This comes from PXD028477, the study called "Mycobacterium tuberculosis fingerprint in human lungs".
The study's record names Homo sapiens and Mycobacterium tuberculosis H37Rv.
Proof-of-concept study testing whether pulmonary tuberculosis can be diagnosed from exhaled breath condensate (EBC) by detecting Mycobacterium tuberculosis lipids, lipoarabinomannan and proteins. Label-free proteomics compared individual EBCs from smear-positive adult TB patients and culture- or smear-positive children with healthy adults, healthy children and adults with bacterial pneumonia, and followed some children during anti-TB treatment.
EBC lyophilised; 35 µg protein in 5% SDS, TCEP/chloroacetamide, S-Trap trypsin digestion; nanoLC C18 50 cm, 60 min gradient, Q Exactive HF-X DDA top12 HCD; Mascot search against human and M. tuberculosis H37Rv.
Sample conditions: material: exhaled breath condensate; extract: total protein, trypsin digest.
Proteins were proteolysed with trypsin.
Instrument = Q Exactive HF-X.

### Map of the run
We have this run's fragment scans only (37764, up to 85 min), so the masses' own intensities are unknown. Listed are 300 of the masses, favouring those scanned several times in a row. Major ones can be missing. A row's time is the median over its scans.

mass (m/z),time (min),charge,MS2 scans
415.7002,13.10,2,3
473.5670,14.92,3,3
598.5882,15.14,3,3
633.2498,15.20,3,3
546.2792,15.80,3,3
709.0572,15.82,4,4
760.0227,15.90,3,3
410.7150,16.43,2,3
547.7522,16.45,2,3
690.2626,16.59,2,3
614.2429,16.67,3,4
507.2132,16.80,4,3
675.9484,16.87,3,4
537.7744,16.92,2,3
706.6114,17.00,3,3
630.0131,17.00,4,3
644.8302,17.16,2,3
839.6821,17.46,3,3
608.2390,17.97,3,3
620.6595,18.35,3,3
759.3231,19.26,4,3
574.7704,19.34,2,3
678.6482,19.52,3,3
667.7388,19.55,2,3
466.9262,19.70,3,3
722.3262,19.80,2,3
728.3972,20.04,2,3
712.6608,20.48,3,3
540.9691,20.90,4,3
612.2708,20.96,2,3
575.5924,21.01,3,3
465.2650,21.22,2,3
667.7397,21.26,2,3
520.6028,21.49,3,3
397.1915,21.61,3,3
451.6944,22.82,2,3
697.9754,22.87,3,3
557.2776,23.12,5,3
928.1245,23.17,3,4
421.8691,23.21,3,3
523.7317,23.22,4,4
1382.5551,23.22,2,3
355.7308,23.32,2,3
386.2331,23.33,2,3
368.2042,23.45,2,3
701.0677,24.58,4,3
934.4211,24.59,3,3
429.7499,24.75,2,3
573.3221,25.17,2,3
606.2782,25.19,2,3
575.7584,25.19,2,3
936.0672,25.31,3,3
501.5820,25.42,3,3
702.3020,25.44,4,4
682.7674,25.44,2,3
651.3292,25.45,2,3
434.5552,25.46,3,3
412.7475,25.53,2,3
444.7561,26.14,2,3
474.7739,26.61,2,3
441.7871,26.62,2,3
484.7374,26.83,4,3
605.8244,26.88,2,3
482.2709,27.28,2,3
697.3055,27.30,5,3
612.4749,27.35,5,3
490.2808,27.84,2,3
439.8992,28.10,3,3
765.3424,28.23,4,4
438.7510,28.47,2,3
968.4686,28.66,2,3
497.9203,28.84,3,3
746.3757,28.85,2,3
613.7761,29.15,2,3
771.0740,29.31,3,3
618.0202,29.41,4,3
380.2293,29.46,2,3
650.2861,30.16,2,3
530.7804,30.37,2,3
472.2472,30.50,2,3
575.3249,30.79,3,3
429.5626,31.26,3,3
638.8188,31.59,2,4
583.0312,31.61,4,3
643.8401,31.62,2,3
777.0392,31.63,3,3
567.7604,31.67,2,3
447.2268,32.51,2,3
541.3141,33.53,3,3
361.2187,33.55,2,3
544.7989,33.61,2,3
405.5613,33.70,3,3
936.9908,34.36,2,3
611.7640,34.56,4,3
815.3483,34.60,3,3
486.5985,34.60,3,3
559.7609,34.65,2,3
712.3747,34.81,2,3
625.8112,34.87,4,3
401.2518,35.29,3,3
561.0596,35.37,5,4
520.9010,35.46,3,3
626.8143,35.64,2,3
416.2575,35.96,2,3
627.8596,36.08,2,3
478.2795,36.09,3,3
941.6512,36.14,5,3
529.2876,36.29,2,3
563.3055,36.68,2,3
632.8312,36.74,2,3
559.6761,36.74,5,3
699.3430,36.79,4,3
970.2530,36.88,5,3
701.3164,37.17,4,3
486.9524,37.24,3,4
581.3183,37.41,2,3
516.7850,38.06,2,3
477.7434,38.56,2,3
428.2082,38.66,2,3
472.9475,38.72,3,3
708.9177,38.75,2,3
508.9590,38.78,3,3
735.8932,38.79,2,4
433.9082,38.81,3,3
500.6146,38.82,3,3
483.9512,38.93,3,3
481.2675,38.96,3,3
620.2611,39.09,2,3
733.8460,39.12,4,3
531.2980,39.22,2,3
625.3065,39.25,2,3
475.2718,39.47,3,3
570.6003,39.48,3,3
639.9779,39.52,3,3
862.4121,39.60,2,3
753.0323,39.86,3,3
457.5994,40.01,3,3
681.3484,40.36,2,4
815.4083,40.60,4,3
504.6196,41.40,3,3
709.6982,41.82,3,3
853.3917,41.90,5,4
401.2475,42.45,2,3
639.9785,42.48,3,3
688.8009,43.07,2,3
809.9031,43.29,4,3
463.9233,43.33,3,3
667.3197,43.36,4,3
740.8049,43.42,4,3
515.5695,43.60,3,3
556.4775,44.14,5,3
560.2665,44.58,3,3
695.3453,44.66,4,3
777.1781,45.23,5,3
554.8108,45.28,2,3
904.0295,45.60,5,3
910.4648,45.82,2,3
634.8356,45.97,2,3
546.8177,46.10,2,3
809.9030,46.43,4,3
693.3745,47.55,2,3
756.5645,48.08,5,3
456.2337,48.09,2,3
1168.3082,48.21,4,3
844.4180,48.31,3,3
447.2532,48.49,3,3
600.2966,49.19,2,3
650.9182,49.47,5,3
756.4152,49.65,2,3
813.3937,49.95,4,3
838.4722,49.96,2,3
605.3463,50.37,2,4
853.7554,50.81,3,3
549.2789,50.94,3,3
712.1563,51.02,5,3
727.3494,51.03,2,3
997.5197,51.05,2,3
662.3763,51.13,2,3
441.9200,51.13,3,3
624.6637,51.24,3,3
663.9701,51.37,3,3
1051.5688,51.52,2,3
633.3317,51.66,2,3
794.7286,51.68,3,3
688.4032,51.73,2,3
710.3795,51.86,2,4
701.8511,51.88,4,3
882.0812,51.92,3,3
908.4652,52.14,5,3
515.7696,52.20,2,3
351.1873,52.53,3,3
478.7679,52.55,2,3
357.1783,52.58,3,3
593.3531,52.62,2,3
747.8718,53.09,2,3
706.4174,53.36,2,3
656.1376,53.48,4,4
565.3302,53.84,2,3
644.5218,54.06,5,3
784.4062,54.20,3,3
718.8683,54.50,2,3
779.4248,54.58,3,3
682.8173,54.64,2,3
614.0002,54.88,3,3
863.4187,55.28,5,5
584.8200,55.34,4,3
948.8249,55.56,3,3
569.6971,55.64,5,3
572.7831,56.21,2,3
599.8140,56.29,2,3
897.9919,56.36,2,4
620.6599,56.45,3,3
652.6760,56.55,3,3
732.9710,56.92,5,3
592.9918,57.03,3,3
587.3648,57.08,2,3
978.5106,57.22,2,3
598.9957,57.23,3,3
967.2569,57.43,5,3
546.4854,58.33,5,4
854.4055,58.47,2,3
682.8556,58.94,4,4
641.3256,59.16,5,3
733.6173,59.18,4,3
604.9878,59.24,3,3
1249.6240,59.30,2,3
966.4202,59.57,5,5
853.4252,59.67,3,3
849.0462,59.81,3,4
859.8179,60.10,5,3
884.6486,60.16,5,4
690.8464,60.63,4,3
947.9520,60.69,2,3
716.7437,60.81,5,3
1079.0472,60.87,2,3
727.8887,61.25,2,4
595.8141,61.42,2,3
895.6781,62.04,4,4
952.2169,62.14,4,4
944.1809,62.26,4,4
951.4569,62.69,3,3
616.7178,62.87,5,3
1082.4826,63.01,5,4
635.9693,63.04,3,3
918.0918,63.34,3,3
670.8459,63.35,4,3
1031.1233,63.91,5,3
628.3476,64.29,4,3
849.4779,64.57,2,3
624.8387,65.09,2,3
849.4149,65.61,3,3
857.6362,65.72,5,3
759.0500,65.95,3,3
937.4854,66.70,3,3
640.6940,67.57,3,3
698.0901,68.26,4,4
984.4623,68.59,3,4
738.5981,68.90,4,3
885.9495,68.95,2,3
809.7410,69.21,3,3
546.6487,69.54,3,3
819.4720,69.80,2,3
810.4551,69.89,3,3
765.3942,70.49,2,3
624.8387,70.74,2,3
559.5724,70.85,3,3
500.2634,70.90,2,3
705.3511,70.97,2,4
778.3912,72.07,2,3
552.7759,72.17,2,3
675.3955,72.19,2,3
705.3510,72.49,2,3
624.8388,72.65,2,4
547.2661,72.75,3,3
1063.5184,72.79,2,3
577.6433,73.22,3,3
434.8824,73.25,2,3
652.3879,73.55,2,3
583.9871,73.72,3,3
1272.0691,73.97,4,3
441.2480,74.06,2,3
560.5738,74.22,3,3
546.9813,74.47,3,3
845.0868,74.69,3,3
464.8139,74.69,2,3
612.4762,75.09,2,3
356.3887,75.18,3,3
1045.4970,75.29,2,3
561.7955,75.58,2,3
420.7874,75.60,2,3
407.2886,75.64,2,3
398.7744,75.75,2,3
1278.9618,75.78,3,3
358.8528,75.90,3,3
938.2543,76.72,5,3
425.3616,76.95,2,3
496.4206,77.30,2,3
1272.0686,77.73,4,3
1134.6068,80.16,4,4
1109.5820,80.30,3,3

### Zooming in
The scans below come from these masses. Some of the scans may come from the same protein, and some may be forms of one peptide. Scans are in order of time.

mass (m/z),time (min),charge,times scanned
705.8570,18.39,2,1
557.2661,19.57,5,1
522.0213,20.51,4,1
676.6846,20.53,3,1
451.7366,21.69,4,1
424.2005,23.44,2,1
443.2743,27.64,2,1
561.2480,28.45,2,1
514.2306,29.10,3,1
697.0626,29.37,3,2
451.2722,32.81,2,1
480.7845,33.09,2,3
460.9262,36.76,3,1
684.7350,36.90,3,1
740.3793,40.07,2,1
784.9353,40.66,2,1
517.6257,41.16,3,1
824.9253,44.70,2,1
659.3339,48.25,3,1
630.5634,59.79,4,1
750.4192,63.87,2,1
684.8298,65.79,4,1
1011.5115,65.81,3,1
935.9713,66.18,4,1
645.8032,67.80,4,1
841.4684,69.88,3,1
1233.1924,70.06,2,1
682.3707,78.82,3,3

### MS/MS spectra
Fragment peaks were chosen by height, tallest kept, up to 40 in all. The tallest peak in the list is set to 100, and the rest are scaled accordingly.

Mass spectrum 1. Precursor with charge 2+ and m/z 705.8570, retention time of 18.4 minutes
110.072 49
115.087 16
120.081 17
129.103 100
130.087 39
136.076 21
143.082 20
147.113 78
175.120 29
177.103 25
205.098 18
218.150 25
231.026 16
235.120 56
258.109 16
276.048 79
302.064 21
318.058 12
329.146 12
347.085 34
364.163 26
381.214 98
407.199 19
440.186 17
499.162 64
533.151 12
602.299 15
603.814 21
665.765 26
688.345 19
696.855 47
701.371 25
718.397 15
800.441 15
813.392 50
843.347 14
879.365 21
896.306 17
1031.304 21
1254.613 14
Explained peaks: 175.120 [y1 +R], 718.397 [y7], 603.814 [y13++], 205.098 [b2 +GF], 602.299 [y6-NH3], 701.371 [y7-NH3], 800.441 [y8-NH3], 177.103 [a2], 696.855 [parent-H2O++], 120.081 [imm. F]
Top candidate: GFSSGSAVVSGGSRR 60%
Source protein: Keratin, type II cytoskeletal 2 epidermal (KRT2, P35908) (or a close relative), if the peptide is right

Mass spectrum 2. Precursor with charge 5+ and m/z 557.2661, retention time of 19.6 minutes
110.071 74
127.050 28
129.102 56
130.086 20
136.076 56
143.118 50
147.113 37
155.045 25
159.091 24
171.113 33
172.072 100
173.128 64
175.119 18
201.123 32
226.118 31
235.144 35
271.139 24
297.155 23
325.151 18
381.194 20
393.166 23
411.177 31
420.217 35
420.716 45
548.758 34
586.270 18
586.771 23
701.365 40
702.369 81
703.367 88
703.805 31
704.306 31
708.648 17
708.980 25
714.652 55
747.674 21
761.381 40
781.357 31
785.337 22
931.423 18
Explained peaks: 175.119 [y1 +R], 761.381 [y6], 381.194 [y6++], 714.652 [y18+++], 747.674 [y19+++ +V], 781.357 [y20+++ +T], 172.072 [b2 +GN], 271.139 [b3 +V], 155.045 [b2-NH3], 325.151 [b4-NH3], 393.166 [HWS-H2O internal], 411.177 [HWS internal], 110.071 [imm. H], 159.091 [imm. W]
Top candidate: GNVAVTVSGHTC(+57.02)QHWSAQTPHTHNR 90%
Source protein: Plasminogen (PLG, P00747)

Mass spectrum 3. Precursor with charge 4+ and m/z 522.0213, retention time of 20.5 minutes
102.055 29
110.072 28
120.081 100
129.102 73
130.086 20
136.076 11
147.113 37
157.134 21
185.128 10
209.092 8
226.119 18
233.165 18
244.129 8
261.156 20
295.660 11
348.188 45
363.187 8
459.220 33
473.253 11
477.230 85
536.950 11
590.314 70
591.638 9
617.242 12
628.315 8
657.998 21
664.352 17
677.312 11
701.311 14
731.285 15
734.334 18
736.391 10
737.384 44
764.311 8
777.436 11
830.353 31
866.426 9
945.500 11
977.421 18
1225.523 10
Explained peaks: 147.113 [y1 +K], 363.187 [y3 +SE], 664.352 [y6 +STL], 777.436 [y7 +L], 736.391 [y13++], 536.950 [y14+++ +H], 657.998 [y17+++ +AEY], 185.128 [b2 +LA], 477.230 [b4 +EY], 129.102 [y1-H2O], 130.086 [y1-NH3], 459.220 [b4-H2O], 157.134 [a2], 102.055 [imm. E], 110.072 [imm. H], 136.076 [imm. Y]
Top candidate: LAEYHAK(+57.02)ATEHLSTLSEK 50%; else LAEYHAKATEH(+57.02)LSTLSEK 15%
Too few site-determining ions to place the modification firmly.
Source protein: Apolipoprotein A-I (APOA1, P02647), if the peptide is right

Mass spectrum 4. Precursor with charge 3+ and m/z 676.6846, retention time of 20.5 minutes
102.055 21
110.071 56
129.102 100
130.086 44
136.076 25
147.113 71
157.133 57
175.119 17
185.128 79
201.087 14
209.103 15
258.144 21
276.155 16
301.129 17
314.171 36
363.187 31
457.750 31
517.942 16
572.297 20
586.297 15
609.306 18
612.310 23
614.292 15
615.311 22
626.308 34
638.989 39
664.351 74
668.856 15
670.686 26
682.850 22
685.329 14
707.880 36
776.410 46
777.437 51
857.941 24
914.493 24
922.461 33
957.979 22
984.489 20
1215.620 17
Explained peaks: 147.113 [y1 +K], 276.155 [y2 +E], 363.187 [y3 +S], 664.351 [y6 +STL], 777.437 [y7 +L], 914.493 [y8 +H], 457.750 [y8++], 1215.620 [y11 +ATE], 707.880 [y13++ +AK], 776.410 [y14++ +H], 857.941 [y15++ +Y], 572.297 [y15+++], 922.461 [y16++ +E], 615.311 [y16+++], 957.979 [y17++ +A], 638.989 [y17+++], 185.128 [b2 +LA], 314.171 [b3 +E], 614.292 [b5 +YH], 685.329 [b6 +A], 626.308 [b11++], 682.850 [b12++ +L], 129.102 [y1-H2O], 130.086 [y1-NH3], 258.144 [y2-H2O], 157.133 [a2], 586.297 [a5], 670.686 [parent-H2O+++], 201.087 [AE internal], 209.103 [HA internal], 301.129 [YH internal], 102.055 [imm. E], 110.071 [imm. H], 136.076 [imm. Y]
Top candidate: LAEYHAKATEHLSTLSEK 99%
Source protein: Apolipoprotein A-I (APOA1, P02647)

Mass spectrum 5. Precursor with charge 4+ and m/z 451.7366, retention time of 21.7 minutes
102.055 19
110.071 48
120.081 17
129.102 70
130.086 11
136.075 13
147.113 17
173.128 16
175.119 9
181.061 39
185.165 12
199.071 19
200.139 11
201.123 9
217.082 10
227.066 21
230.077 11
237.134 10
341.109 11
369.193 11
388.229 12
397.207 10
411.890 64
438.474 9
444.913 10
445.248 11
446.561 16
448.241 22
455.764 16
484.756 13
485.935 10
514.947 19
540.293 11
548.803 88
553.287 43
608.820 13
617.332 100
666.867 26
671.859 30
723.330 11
Explained peaks: 147.113 [y1 +K], 455.764 [y7++], 548.803 [y8++ +W], 617.332 [y9++ +H], 411.890 [y9+++], 666.867 [y10++ +V], 444.913 [y10+++], 129.102 [y1-H2O], 130.086 [y1-NH3], 540.293 [y8-NH3++], 608.820 [y9-NH3++], 227.066 [b2-H2O], 341.109 [b3-H2O], 102.055 [a1], 217.082 [a2], 230.077 [DN internal], 237.134 [VH internal], 110.071 [imm. H], 445.248 [y10+++ 13C]
Top candidate: EDNLVHWERPQRPK 90%
Source protein: Pregnancy zone protein (PZP, P20742)

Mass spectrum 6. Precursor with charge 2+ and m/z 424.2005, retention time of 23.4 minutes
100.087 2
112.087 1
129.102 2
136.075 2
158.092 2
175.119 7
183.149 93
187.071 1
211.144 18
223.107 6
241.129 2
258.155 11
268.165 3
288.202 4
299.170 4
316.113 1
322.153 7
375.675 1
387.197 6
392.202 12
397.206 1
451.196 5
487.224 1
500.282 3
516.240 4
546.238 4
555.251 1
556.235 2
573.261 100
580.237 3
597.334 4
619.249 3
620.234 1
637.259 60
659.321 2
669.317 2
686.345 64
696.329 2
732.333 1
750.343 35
Explained peaks: 175.119 [y1 +R], 322.153 [y2 +M(+15.99)], 451.196 [y3 +E], 580.237 [y4 +E], 637.259 [y5 +G], 750.343 [y6 +L], 375.675 [y6++], 211.144 [b2 +PL], 268.165 [b3 +G], 397.206 [b4 +E], 158.092 [y1-NH3], 258.155 [y2-CH4SO], 387.197 [y3-CH4SO], 516.240 [y4-CH4SO], 573.261 [y5-CH4SO], 619.249 [y5-H2O], 620.234 [y5-NH3], 686.345 [y6-CH4SO], 732.333 [y6-H2O], 183.149 [a2], 392.202 [parent-CH4SO++], 187.071 [GE internal], 316.113 [GEE internal], 112.087 [imm. R-NH3]
Top candidate: PLGEEM(+15.99)R 99%
Source protein: Apolipoprotein A-I (APOA1, P02647)

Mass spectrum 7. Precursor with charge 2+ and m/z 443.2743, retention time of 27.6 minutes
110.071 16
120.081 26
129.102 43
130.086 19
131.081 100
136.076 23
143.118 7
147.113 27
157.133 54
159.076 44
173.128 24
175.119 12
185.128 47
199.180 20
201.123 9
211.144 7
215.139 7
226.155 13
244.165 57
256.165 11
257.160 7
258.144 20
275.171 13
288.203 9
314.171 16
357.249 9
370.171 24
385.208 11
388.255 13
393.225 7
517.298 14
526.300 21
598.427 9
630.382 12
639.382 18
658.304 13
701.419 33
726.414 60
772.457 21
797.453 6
Explained peaks: 147.113 [y1 +K], 275.171 [y2 +Q], 388.255 [y3 +I], 517.298 [y4 +E], 630.382 [y5 +I], 701.419 [y6 +A], 772.457 [y7 +A], 185.128 [b2 +LA], 256.165 [b3 +A], 129.102 [y1-H2O], 130.086 [y1-NH3], 257.160 [y2-H2O], 258.144 [y2-NH3], 157.133 [a2], 314.171 [AIE internal], 385.208 [AAIE internal]
Top candidate: LAAIEIQK 99%
Source protein: Biotinidase (BTD, P43251)

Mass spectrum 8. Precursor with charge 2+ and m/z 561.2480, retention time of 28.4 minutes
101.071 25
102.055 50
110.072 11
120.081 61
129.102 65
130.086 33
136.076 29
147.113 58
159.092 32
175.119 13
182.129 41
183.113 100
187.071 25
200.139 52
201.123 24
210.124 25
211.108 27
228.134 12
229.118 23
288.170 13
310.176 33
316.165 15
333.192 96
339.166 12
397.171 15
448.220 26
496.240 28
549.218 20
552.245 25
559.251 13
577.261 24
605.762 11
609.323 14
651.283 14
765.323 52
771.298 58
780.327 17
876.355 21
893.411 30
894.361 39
Explained peaks: 147.113 [y1 +K], 333.192 [y2 +W], 448.220 [y3 +D], 577.261 [y4 +E], 765.323 [y6 +GM], 894.361 [y7 +E], 228.134 [b2 +QV], 129.102 [y1-H2O], 130.086 [y1-NH3], 316.165 [y2-NH3], 559.251 [y4-H2O], 876.355 [y7-H2O], 210.124 [b2-H2O], 211.108 [b2-NH3], 339.166 [b3-H2O], 397.171 [b4-NH3], 771.298 [b7-H2O], 101.071 [a1], 200.139 [a2], 552.245 [parent-H2O++], 187.071 [EG internal], 201.123 [VE-CO internal], 229.118 [VE internal], 102.055 [imm. E], 159.092 [imm. W]
Top candidate: QVEGMEDWK 99%
Source protein: Zinc-alpha-2-glycoprotein (AZGP1, P25311)

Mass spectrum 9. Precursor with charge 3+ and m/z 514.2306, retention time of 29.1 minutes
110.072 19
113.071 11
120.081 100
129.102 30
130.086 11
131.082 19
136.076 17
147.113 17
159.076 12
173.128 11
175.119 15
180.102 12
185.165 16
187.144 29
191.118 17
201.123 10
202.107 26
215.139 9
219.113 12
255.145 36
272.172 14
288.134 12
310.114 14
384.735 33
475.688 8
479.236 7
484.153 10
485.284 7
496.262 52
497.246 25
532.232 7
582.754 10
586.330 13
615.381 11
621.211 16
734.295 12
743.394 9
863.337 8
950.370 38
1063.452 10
Explained peaks: 147.113 [y1 +K], 484.153 [y3 +C(+119.00)D], 621.211 [y4 +H], 734.295 [y5 +L], 863.337 [y6 +E], 950.370 [y7 +S], 475.688 [y7++], 1063.452 [y8 +L], 532.232 [y8++], 582.754 [y9++ +T], 159.076 [b2 +GT], 129.102 [y1-H2O], 130.086 [y1-NH3], 288.134 [b3-H2O], 131.082 [a2], 173.128 [LS-CO internal], 187.144 [TL-CO internal], 191.118 [FA-CO internal], 201.123 [LS internal], 215.139 [TL internal], 219.113 [FA internal], 110.072 [imm. H], 120.081 [imm. F]
Top candidate: GTFATLSELHC(+119.00)DK 90%
Source protein: Hemoglobin subunit beta (HBB, P68871) (or a close relative)

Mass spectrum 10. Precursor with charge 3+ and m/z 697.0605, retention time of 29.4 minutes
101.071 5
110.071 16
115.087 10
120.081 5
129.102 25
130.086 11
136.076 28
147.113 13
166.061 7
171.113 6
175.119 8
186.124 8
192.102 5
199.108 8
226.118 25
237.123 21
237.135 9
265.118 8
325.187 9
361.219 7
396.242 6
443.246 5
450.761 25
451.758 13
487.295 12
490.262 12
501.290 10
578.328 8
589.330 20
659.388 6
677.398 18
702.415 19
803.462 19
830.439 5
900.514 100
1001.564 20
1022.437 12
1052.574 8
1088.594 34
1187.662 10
Explained peaks: 175.119 [y1 +R], 361.219 [y3 +VS], 490.262 [y4 +E], 589.330 [y5 +V], 702.415 [y6 +L], 803.462 [y7 +T], 900.514 [y8 +P], 450.761 [y8++], 1187.662 [y11 +VST], 265.118 [b2 +YT], 578.328 [b4 +K(+57.02)K], 677.398 [b5 +V], 451.758 [b7++ +PQ], 501.290 [b8++ +V], 659.388 [b5-H2O], 443.246 [b7-NH3++], 237.123 [a2], 171.113 [TP-CO internal], 199.108 [TP internal], 226.118 [PQ internal], 325.187 [VPQ internal], 101.071 [imm. Q], 136.076 [imm. Y]
Top candidate: YTK(+57.02)KVPQVSTPTLVEVSR 35%; else YTKK(+57.02)VPQVSTPTLVEVSR 35%
Too few site-determining ions to place the modification firmly.
Source protein: Albumin (ALB, P02768), if the peptide is right

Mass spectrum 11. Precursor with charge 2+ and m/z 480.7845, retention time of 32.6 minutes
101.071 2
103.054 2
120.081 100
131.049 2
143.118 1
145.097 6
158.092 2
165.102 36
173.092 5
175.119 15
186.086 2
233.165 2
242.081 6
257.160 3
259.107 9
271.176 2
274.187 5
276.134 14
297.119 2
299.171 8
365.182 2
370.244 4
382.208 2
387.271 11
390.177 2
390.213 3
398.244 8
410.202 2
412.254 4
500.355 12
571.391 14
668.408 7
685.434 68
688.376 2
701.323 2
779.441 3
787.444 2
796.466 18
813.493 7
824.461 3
Explained peaks: 175.119 [y1 +R], 274.187 [y2 +V], 387.271 [y3 +L], 500.355 [y4 +L], 571.391 [y5 +A], 685.434 [y6 +N], 813.493 [y7 +Q], 276.134 [b2 +FQ], 390.177 [b3 +N], 158.092 [y1-NH3], 257.160 [y2-NH3], 370.244 [y3-NH3], 668.408 [y6-NH3], 796.466 [y7-NH3], 259.107 [b2-NH3], 186.086 [NA internal], 299.171 [NAL internal], 412.254 [NALL internal], 101.071 [imm. Q], 120.081 [imm. F]
Top candidate: FQNALLVR 50%; else FQNALIVR 50%
Leucine and isoleucine cannot be told apart here.
Source protein: Albumin (ALB, P02768)

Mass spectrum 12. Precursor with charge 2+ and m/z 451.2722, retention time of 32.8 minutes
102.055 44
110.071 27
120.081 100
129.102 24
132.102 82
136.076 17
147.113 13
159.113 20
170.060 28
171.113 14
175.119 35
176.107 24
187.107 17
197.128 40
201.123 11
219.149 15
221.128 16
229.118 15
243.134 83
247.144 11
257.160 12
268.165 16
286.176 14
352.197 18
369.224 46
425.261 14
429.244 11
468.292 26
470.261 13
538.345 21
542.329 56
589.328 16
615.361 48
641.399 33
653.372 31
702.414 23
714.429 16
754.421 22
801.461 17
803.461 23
Explained peaks: 132.102 [y1 +L], 257.160 [b2 +KQ], 429.244 [b4 +TA], 542.329 [b5 +L], 641.399 [b6 +V], 243.134 [y2-H2O], 102.055 [imm. E]
Top candidate: KQTALVEL 95%
Source protein: Albumin (ALB, P02768)
Probably co-isolated: VSVFVPPR [z=2] - 175.119 [y1], 187.107 [b2], 286.176 [b3], 369.224 [y3], 468.292 [y4], 615.361 [y5], 714.429 [y6], 801.461 [y7]

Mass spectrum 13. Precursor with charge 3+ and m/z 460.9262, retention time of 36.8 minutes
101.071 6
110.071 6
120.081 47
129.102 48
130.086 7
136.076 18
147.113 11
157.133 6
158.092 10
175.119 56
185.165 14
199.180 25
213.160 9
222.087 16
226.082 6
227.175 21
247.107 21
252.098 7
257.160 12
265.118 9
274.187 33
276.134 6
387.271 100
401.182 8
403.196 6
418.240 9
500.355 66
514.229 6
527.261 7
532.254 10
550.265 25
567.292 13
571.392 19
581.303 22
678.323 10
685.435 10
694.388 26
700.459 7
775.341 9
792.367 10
Explained peaks: 175.119 [y1 +R], 274.187 [y2 +V], 387.271 [y3 +L], 500.355 [y4 +L], 571.392 [y5 +A], 685.435 [y6 +N], 158.092 [y1-NH3], 257.160 [y2-NH3], 403.196 [b3-H2O], 550.265 [b4-H2O], 678.323 [b5-H2O], 792.367 [b6-H2O], 265.118 [a2], 185.165 [LV-CO internal], 199.180 [LL-CO internal], 213.160 [LV internal], 227.175 [LL internal], 276.134 [FQ internal], 567.292 [YKFQ internal], 101.071 [imm. Q], 120.081 [imm. F], 136.076 [imm. Y]
Top candidate: EYKFQNALLVR 99%
Source protein: Albumin (ALB, P02768)

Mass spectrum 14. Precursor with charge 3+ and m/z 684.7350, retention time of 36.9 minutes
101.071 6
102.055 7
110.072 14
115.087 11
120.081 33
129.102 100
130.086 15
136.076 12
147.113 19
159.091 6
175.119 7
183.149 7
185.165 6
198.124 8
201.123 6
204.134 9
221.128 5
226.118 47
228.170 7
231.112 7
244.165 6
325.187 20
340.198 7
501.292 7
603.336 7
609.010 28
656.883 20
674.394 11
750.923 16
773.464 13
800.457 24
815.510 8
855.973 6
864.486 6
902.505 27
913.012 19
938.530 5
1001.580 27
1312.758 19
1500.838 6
Explained peaks: 147.113 [y1 +K], 204.134 [y2 +G], 674.394 [y6], 773.464 [y7 +V], 902.505 [y8 +E], 1001.580 [y9 +V], 501.292 [y9++], 1312.758 [y12 +PTL], 656.883 [y12++], 1500.838 [y14 +ST], 750.923 [y14++], 800.457 [y15++ +V], 864.486 [y16++ +Q], 913.012 [y17++ +P], 609.010 [y17+++], 228.170 [b2 +KV], 938.530 [b9], 129.102 [y1-H2O], 130.086 [y1-NH3], 855.973 [y16-NH3++], 198.124 [PQ-CO internal], 226.118 [PQ internal], 325.187 [VPQ internal], 101.071 [imm. Q], 102.055 [imm. E]
Top candidate: KVPQVSTPTLVEVSRNLGK 99%
Source protein: Albumin (ALB, P02768)

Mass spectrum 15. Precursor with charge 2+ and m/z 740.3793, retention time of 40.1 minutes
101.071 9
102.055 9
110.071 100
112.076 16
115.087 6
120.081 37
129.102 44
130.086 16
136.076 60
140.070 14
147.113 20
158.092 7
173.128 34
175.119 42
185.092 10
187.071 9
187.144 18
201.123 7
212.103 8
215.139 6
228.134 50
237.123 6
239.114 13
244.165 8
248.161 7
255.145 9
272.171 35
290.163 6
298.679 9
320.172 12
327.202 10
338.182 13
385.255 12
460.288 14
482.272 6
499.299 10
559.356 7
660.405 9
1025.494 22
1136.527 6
Explained peaks: 147.113 [y1 +K], 1025.494 [y8], 228.134 [b2 +AK(+27.99)], 327.202 [b3 +V], 129.102 [y1-H2O], 130.086 [y1-NH3], 1136.527 [y9-NH3], 101.071 [imm. Q], 120.081 [imm. F], 136.076 [imm. Y]
Top candidate: AK(+27.99)VQPYLDDFQK 25%; else (+27.99)-AKVQPYLDDFQK 10%
Too few site-determining ions to place the modification firmly.
Source protein: Apolipoprotein A-I (APOA1, P02647), if the peptide is right

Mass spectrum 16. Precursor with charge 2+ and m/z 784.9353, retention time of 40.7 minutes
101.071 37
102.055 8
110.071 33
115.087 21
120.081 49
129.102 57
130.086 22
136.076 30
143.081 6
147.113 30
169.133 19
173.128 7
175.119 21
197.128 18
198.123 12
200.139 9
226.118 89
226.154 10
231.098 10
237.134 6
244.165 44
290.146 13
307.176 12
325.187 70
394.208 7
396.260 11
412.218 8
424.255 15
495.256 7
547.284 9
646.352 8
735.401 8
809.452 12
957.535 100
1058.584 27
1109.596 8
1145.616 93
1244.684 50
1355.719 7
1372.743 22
Explained peaks: 175.119 [y1 +R], 547.284 [y4 +E(+57.02)VS], 646.352 [y5 +V], 957.535 [y8 +PTL], 1058.584 [y9 +T], 1145.616 [y10 +S], 1244.684 [y11 +V], 1372.743 [y12 +Q], 735.401 [y13++ +P], 197.128 [b2 +VP], 325.187 [b3 +Q], 424.255 [b4 +V], 1355.719 [y12-NH3], 307.176 [b3-H2O], 169.133 [a2], 396.260 [a4], 198.123 [PQ-CO internal], 226.118 [PQ internal], 412.218 [PQVS internal], 101.071 [imm. Q]
Top candidate: VPQVSTPTLVE(+57.02)VSR 70%
Source protein: Albumin (ALB, P02768), if the peptide is right

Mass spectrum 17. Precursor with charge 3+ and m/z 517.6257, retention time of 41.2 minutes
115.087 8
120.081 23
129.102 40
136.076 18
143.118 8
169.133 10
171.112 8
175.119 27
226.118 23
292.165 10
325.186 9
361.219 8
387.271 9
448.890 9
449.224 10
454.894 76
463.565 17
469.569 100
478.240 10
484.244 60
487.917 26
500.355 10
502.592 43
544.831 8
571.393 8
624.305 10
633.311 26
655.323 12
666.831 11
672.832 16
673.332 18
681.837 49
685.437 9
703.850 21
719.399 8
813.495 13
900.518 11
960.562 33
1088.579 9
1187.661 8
Compared with scan 13, this peptide measures about 170.10 Da heavier. Recurring here: scan 13's y1, y3, y4, y5 and y6.
Explained peaks: 175.119 [y1 +R], 387.271 [y3 +LV], 500.355 [y4 +L], 571.393 [y5 +A], 685.437 [y6 +N], 813.495 [y7 +Q], 960.562 [y8 +F], 544.831 [y9++ +K], 719.399 [y12++ +GEY], 171.112 [b2 +LG], 143.118 [a2], 120.081 [imm. F], 136.076 [imm. Y]
Top candidate: LGEYKFQNALLVR 99%
Source protein: Albumin (ALB, P02768)

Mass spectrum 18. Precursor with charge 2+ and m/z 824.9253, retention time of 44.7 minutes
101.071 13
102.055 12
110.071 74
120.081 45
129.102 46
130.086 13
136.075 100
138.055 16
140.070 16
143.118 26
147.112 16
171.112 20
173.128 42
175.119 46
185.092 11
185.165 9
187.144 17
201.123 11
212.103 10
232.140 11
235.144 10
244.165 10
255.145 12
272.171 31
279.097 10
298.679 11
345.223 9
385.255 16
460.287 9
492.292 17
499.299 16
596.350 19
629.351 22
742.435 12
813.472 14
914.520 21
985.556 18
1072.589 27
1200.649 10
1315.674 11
Explained peaks: 175.119 [y1 +R], 232.140 [y2 +G], 345.223 [y3 +L], 492.292 [y4 +F], 629.351 [y5 +H], 742.435 [y6 +L], 813.472 [y7 +A], 914.520 [y8 +T], 985.556 [y9 +A], 1072.589 [y10 +S], 1200.649 [y11 +Q], 1315.674 [y12 +D], 171.112 [b2 +AV], 143.118 [a2], 279.097 [YD internal], 101.071 [imm. Q], 110.071 [imm. H], 120.081 [imm. F], 136.075 [imm. Y]
Top candidate: AVYDQSATALHFLGR 99%
Source protein: Angiotensinogen (AGT, P01019)

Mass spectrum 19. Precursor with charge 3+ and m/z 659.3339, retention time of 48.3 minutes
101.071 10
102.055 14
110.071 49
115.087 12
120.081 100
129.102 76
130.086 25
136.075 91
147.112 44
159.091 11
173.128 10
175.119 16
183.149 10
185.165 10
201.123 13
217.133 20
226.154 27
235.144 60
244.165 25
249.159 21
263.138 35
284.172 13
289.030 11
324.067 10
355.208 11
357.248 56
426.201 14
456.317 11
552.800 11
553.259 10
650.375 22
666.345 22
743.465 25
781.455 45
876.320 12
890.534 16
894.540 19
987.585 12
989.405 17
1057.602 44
Explained peaks: 147.112 [y1 +K], 357.248 [y3 +PL], 456.317 [y4 +V], 743.465 [y7 +STV], 890.534 [y8 +F], 987.585 [y9 +P], 324.067 [b2 +TC(+119.00)], 876.320 [b7], 989.405 [b8 +L], 129.102 [y1-H2O], 130.086 [y1-NH3], 553.259 [PKPDD internal], 666.345 [PKPDDL internal], 120.081 [imm. F]
Top candidate: TC(+119.00)PKPDDLPFSTVVPLK 90%
Source protein: Beta-2-glycoprotein 1 (APOH, P02749)

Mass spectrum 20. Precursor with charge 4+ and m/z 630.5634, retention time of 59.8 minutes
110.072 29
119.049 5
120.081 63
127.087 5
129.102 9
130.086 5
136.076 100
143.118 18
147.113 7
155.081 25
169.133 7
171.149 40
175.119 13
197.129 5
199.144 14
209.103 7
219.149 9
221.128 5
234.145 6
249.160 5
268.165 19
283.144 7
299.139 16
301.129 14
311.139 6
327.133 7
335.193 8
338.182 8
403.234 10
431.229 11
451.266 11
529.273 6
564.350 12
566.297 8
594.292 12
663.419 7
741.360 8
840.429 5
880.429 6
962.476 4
Explained peaks: no ion series assigned
Top candidate: not identified

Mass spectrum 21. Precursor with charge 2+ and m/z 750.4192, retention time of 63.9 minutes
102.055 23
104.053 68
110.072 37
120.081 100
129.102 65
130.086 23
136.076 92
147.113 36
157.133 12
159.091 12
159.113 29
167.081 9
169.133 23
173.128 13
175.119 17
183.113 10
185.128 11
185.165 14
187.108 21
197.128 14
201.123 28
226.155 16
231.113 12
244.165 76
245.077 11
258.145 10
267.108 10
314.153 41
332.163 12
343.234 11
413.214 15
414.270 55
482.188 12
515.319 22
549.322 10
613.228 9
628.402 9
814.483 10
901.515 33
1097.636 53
Explained peaks: 147.113 [y1 +K], 414.270 [y4 +PGL], 515.319 [y5 +T], 628.402 [y6 +I], 814.483 [y7 +W], 901.515 [y8 +S], 1097.636 [y10 +PV], 549.322 [y10++], 201.123 [b2 +LS], 332.163 [b3 +M], 129.102 [y1-H2O], 130.086 [y1-NH3], 183.113 [b2-H2O], 314.153 [b3-H2O], 173.128 [a2], 159.113 [VS-CO internal], 169.133 [PV-CO internal], 187.108 [VS internal], 197.128 [PV internal], 104.053 [imm. M], 159.091 [imm. W]
Top candidate: LSMAPVSWITPGLK 99%
Source protein: Alpha-1B-glycoprotein (A1BG, P04217)

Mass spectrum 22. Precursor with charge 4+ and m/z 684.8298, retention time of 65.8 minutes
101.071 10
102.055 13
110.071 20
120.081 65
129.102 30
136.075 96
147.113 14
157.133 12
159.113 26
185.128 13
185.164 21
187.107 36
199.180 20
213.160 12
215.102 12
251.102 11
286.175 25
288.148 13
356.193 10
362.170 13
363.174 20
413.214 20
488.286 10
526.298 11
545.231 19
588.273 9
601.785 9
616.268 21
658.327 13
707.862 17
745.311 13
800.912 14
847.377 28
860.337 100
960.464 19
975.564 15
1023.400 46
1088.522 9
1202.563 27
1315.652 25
Explained peaks: 147.113 [y1 +K], 413.214 [y3 +HE], 526.298 [y4 +L], 847.377 [y6 +C(+119.00)V], 960.464 [y7 +L], 1088.522 [y8 +Q], 1202.563 [y9 +N], 601.785 [y9++], 1315.652 [y10 +L], 658.327 [y10++], 707.862 [y11++ +V], 800.912 [y13++ +SV], 288.148 [b2 +RM], 545.231 [b4 +PC(+57.02)], 616.268 [b5 +A], 745.311 [b6 +E], 860.337 [b7 +D], 1023.400 [b8 +Y], 129.102 [y1-H2O], 588.273 [a5], 159.113 [SV-CO internal], 185.164 [VL-CO internal], 187.107 [SV internal], 213.160 [VL internal], 286.175 [SVV internal], 356.193 [LNQ internal], 101.071 [imm. Q], 102.055 [imm. E], 110.071 [imm. H], 136.075 [imm. Y]
Top candidate: RMPC(+57.02)AEDYLSVVLNQLC(+119.00)VLHEK 90%
Source protein: Albumin (ALB, P02768)

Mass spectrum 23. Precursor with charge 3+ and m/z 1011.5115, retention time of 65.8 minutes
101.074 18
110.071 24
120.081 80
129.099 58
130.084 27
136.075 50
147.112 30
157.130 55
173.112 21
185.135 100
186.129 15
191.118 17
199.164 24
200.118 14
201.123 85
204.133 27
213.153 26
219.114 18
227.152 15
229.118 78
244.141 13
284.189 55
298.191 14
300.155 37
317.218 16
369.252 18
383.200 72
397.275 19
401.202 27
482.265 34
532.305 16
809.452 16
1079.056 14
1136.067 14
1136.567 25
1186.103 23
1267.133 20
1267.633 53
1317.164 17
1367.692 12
Explained peaks: 147.112 [y1 +K], 204.133 [y2 +G], 317.218 [y3 +L], 532.305 [y6 +GSA], 1136.067 [y21++], 1267.133 [y23++ +YV], 229.118 [b2 +DL], 300.155 [b3 +A], 401.202 [b4 +T], 130.084 [y1-NH3], 1267.633 [y12-H2O], 482.265 [b5-H2O], 201.123 [a2], 120.081 [imm. F], 136.075 [imm. Y], 1136.567 [y21++ 13C]
Top candidate: DLATVYVDVLKDSGRDYVSQFEGSALGK 90%
Source protein: Apolipoprotein A-I (APOA1, P02647)

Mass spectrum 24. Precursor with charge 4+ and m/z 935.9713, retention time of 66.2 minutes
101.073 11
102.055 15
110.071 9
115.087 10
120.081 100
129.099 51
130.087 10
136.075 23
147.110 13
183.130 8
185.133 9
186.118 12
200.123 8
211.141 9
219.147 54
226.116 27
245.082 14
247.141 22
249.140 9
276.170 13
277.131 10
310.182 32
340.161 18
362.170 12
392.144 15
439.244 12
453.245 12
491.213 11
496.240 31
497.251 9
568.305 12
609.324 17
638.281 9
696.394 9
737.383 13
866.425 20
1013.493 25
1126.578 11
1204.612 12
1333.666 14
Explained peaks: 496.240 [y4], 609.324 [y5 +L], 737.383 [y6 +Q], 866.425 [y7 +E], 1013.493 [y8 +F], 1126.578 [y9 +L], 247.141 [b2 +VF], 362.170 [b3 +D], 491.213 [b4 +E], 638.281 [b5 +F], 1333.666 [b11], 130.087 [y1-NH3], 219.147 [a2], 226.116 [PQ internal], 276.170 [FK internal], 340.161 [PQN internal], 392.144 [FDE internal], 453.245 [PQNL internal], 102.055 [imm. E], 120.081 [imm. F], 136.075 [imm. Y]
Top candidate: VFDEFKPLVEEPQNLIK(+57.02)QNC(+57.02)ELFEQLGEYK 30%
Source protein: Albumin (ALB, P02768), if the peptide is right

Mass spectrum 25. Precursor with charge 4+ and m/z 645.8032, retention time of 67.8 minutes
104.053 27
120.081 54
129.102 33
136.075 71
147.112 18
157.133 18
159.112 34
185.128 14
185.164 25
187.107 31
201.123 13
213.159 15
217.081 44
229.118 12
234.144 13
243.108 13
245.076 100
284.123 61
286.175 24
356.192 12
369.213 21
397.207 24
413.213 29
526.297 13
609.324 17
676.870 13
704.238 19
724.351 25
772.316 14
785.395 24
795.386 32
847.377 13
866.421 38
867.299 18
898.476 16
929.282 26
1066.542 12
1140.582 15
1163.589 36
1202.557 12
Explained peaks: 147.112 [y1 +K], 413.213 [y3 +HE], 526.297 [y4 +L], 785.395 [y6 +C(+57.02)V], 898.476 [y7 +L], 1140.582 [y9 +NQ], 676.870 [y11++ +VL], 929.282 [b7], 129.102 [y1-H2O], 286.175 [SVV internal], 356.192 [LNQ internal], 104.053 [imm. M], 136.075 [imm. Y]
Top candidate: MPC(+119.00)AEDYLSVVLNQLC(+57.02)VLHEK 35%
Source protein: Albumin (ALB, P02768), if the peptide is right

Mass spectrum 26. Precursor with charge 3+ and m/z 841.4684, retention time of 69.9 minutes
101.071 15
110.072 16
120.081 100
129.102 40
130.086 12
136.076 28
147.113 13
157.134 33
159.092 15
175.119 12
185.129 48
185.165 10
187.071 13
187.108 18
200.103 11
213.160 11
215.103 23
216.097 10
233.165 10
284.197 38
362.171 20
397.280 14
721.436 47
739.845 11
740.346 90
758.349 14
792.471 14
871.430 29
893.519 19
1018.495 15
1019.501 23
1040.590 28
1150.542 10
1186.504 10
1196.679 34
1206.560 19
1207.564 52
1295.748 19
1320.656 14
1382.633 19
Explained peaks: 147.113 [y1 +K], 721.436 [y6], 792.471 [y7 +A], 893.519 [y8 +T], 1040.590 [y9 +F], 1196.679 [y11 +GV], 1295.748 [y12 +V], 187.071 [b2 +AD], 129.102 [y1-H2O], 130.086 [y1-NH3], 101.071 [imm. Q], 110.072 [imm. H], 120.081 [imm. F]
Top candidate: ADSQAQLLLSTVVGVFTAPGLH(+57.02)LK 35%
Source protein: Angiotensinogen (AGT, P01019), if the peptide is right

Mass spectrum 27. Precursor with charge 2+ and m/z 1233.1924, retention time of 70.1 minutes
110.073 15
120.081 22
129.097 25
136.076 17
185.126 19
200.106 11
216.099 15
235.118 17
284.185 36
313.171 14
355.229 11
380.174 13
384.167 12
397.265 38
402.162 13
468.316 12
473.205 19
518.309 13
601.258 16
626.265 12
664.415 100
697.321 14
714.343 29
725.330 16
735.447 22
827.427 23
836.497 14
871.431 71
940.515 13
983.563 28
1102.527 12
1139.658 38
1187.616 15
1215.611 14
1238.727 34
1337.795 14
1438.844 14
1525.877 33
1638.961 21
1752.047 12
Explained peaks: 664.415 [y6], 735.447 [y7 +A], 836.497 [y8 +T], 983.563 [y9 +F], 1139.658 [y11 +GV], 1238.727 [y12 +V], 1337.795 [y13 +V], 1438.844 [y14 +T], 1525.877 [y15 +S], 1638.961 [y16 +L], 1752.047 [y17 +L], 402.162 [b4], 601.258 [b6 +AQ], 714.343 [b7 +L], 827.427 [b8 +L], 940.515 [b9 +L], 697.321 [b7-NH3], 216.099 [SQ internal], 468.316 [QLLL internal], 518.309 [PGLHL internal], 110.073 [imm. H], 120.081 [imm. F]
Top candidate: ADSQAQLLLSTVVGVFTAPGLHLK 99%
Source protein: Angiotensinogen (AGT, P01019)

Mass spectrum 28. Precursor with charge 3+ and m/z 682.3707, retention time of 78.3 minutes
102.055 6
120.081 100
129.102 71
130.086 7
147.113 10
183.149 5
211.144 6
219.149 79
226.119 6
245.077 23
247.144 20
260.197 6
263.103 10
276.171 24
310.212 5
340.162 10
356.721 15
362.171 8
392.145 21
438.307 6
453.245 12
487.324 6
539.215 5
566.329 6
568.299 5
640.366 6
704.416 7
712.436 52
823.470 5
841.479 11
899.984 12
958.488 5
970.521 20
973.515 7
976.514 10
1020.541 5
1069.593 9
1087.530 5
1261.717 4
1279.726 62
Explained peaks: 147.113 [y1 +K], 260.197 [y2 +I], 487.324 [y4 +NL], 712.436 [y6 +PQ], 356.721 [y6++], 841.479 [y7 +E], 970.521 [y8 +E], 1069.593 [y9 +V], 1279.726 [y11 +PL], 640.366 [y11++], 704.416 [y12++ +K], 899.984 [y15++ +DEF], 973.515 [y16++ +F], 247.144 [b2 +VF], 362.171 [b3 +D], 976.514 [b8], 129.102 [y1-H2O], 130.086 [y1-NH3], 823.470 [y7-H2O], 1261.717 [y11-H2O], 219.149 [a2], 183.149 [PL-CO internal], 211.144 [PL internal], 226.119 [PQ internal], 245.077 [DE internal], 263.103 [FD internal], 276.171 [FK internal], 310.212 [PLV internal], 340.162 [PQN internal], 392.145 [FDE internal], 438.307 [KPLV internal], 453.245 [PQNL internal], 539.215 [FDEF internal], 566.329 [PQNLI internal], 568.299 [PLVEE internal], 102.055 [imm. E], 120.081 [imm. F]
Top candidate: VFDEFKPLVEEPQNLIK 99%
Source protein: Albumin (ALB, P02768)

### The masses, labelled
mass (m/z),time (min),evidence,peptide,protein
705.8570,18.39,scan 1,GFSSGSAVVSGGSRR (uncertain),"KRT2 (or a close relative), if the peptide is right"
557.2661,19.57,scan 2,GNVAVTVSGHTC(+57.02)QHWSAQTPHTHNR,PLG
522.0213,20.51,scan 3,LAEYHAK(+57.02)ATEHLSTLSEK (uncertain),"APOA1, if the peptide is right"
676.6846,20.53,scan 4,LAEYHAKATEHLSTLSEK,APOA1
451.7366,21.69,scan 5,EDNLVHWERPQRPK,PZP
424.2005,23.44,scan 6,PLGEEM(+15.99)R,APOA1
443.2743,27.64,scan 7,LAAIEIQK,BTD
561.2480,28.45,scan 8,QVEGMEDWK,AZGP1
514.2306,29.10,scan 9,GTFATLSELHC(+119.00)DK,HBB (or a close relative)
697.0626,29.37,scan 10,YTK(+57.02)KVPQVSTPTLVEVSR (only a guess),"ALB, if the peptide is right"
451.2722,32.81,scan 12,KQTALVEL,ALB
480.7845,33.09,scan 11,FQNALLVR (I or L uncertain),ALB
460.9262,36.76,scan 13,EYKFQNALLVR,ALB
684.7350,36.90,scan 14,KVPQVSTPTLVEVSRNLGK,ALB
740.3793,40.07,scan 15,AK(+27.99)VQPYLDDFQK (only a guess),"APOA1, if the peptide is right"
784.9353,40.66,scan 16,VPQVSTPTLVE(+57.02)VSR (uncertain),"ALB, if the peptide is right"
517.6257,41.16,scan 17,LGEYKFQNALLVR,ALB
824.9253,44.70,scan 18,AVYDQSATALHFLGR,AGT
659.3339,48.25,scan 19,TC(+119.00)PKPDDLPFSTVVPLK,APOH
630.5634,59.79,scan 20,unknown,-
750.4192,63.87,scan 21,LSMAPVSWITPGLK,A1BG
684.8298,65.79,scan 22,RMPC(+57.02)AEDYLSVVLNQLC(+119.00)VLHEK,ALB
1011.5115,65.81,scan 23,DLATVYVDVLKDSGRDYVSQFEGSALGK,APOA1
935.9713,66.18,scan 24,VFDEFKPLVEEPQNLIK(+57.02)QNC(+57.02)ELFEQLGEYK (only a guess),"ALB, if the peptide is right"
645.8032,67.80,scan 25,MPC(+119.00)AEDYLSVVLNQLC(+57.02)VLHEK (only a guess),"ALB, if the peptide is right"
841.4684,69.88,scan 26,ADSQAQLLLSTVVGVFTAPGLH(+57.02)LK (only a guess),"AGT, if the peptide is right"
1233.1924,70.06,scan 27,ADSQAQLLLSTVVGVFTAPGLHLK,AGT
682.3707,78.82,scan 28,VFDEFKPLVEEPQNLIK,ALB

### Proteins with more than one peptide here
- Scans 4, 6 and 23: 3 peptides of Apolipoprotein A-I (APOA1, P02647). These scans cover residues 37-64, 167-173 and 213-230 of its 267 residues. Scans 3 and 15 may belong here too.
- Scans 11, 12, 13, 14, 17, 22 and 28: 7 peptides of Albumin (ALB, P02768). These scans cover residues 397-413, 422-434, 438-456, 469-490 and 549-556 of its 609 residues. Scans 10, 16, 24 and 25 may belong here too.
- Scans 18 and 27: 2 peptides of Angiotensinogen (AGT, P01019). These scans cover residues 188-211 and 454-468 of its 476 residues. Scan 26 may belong here too.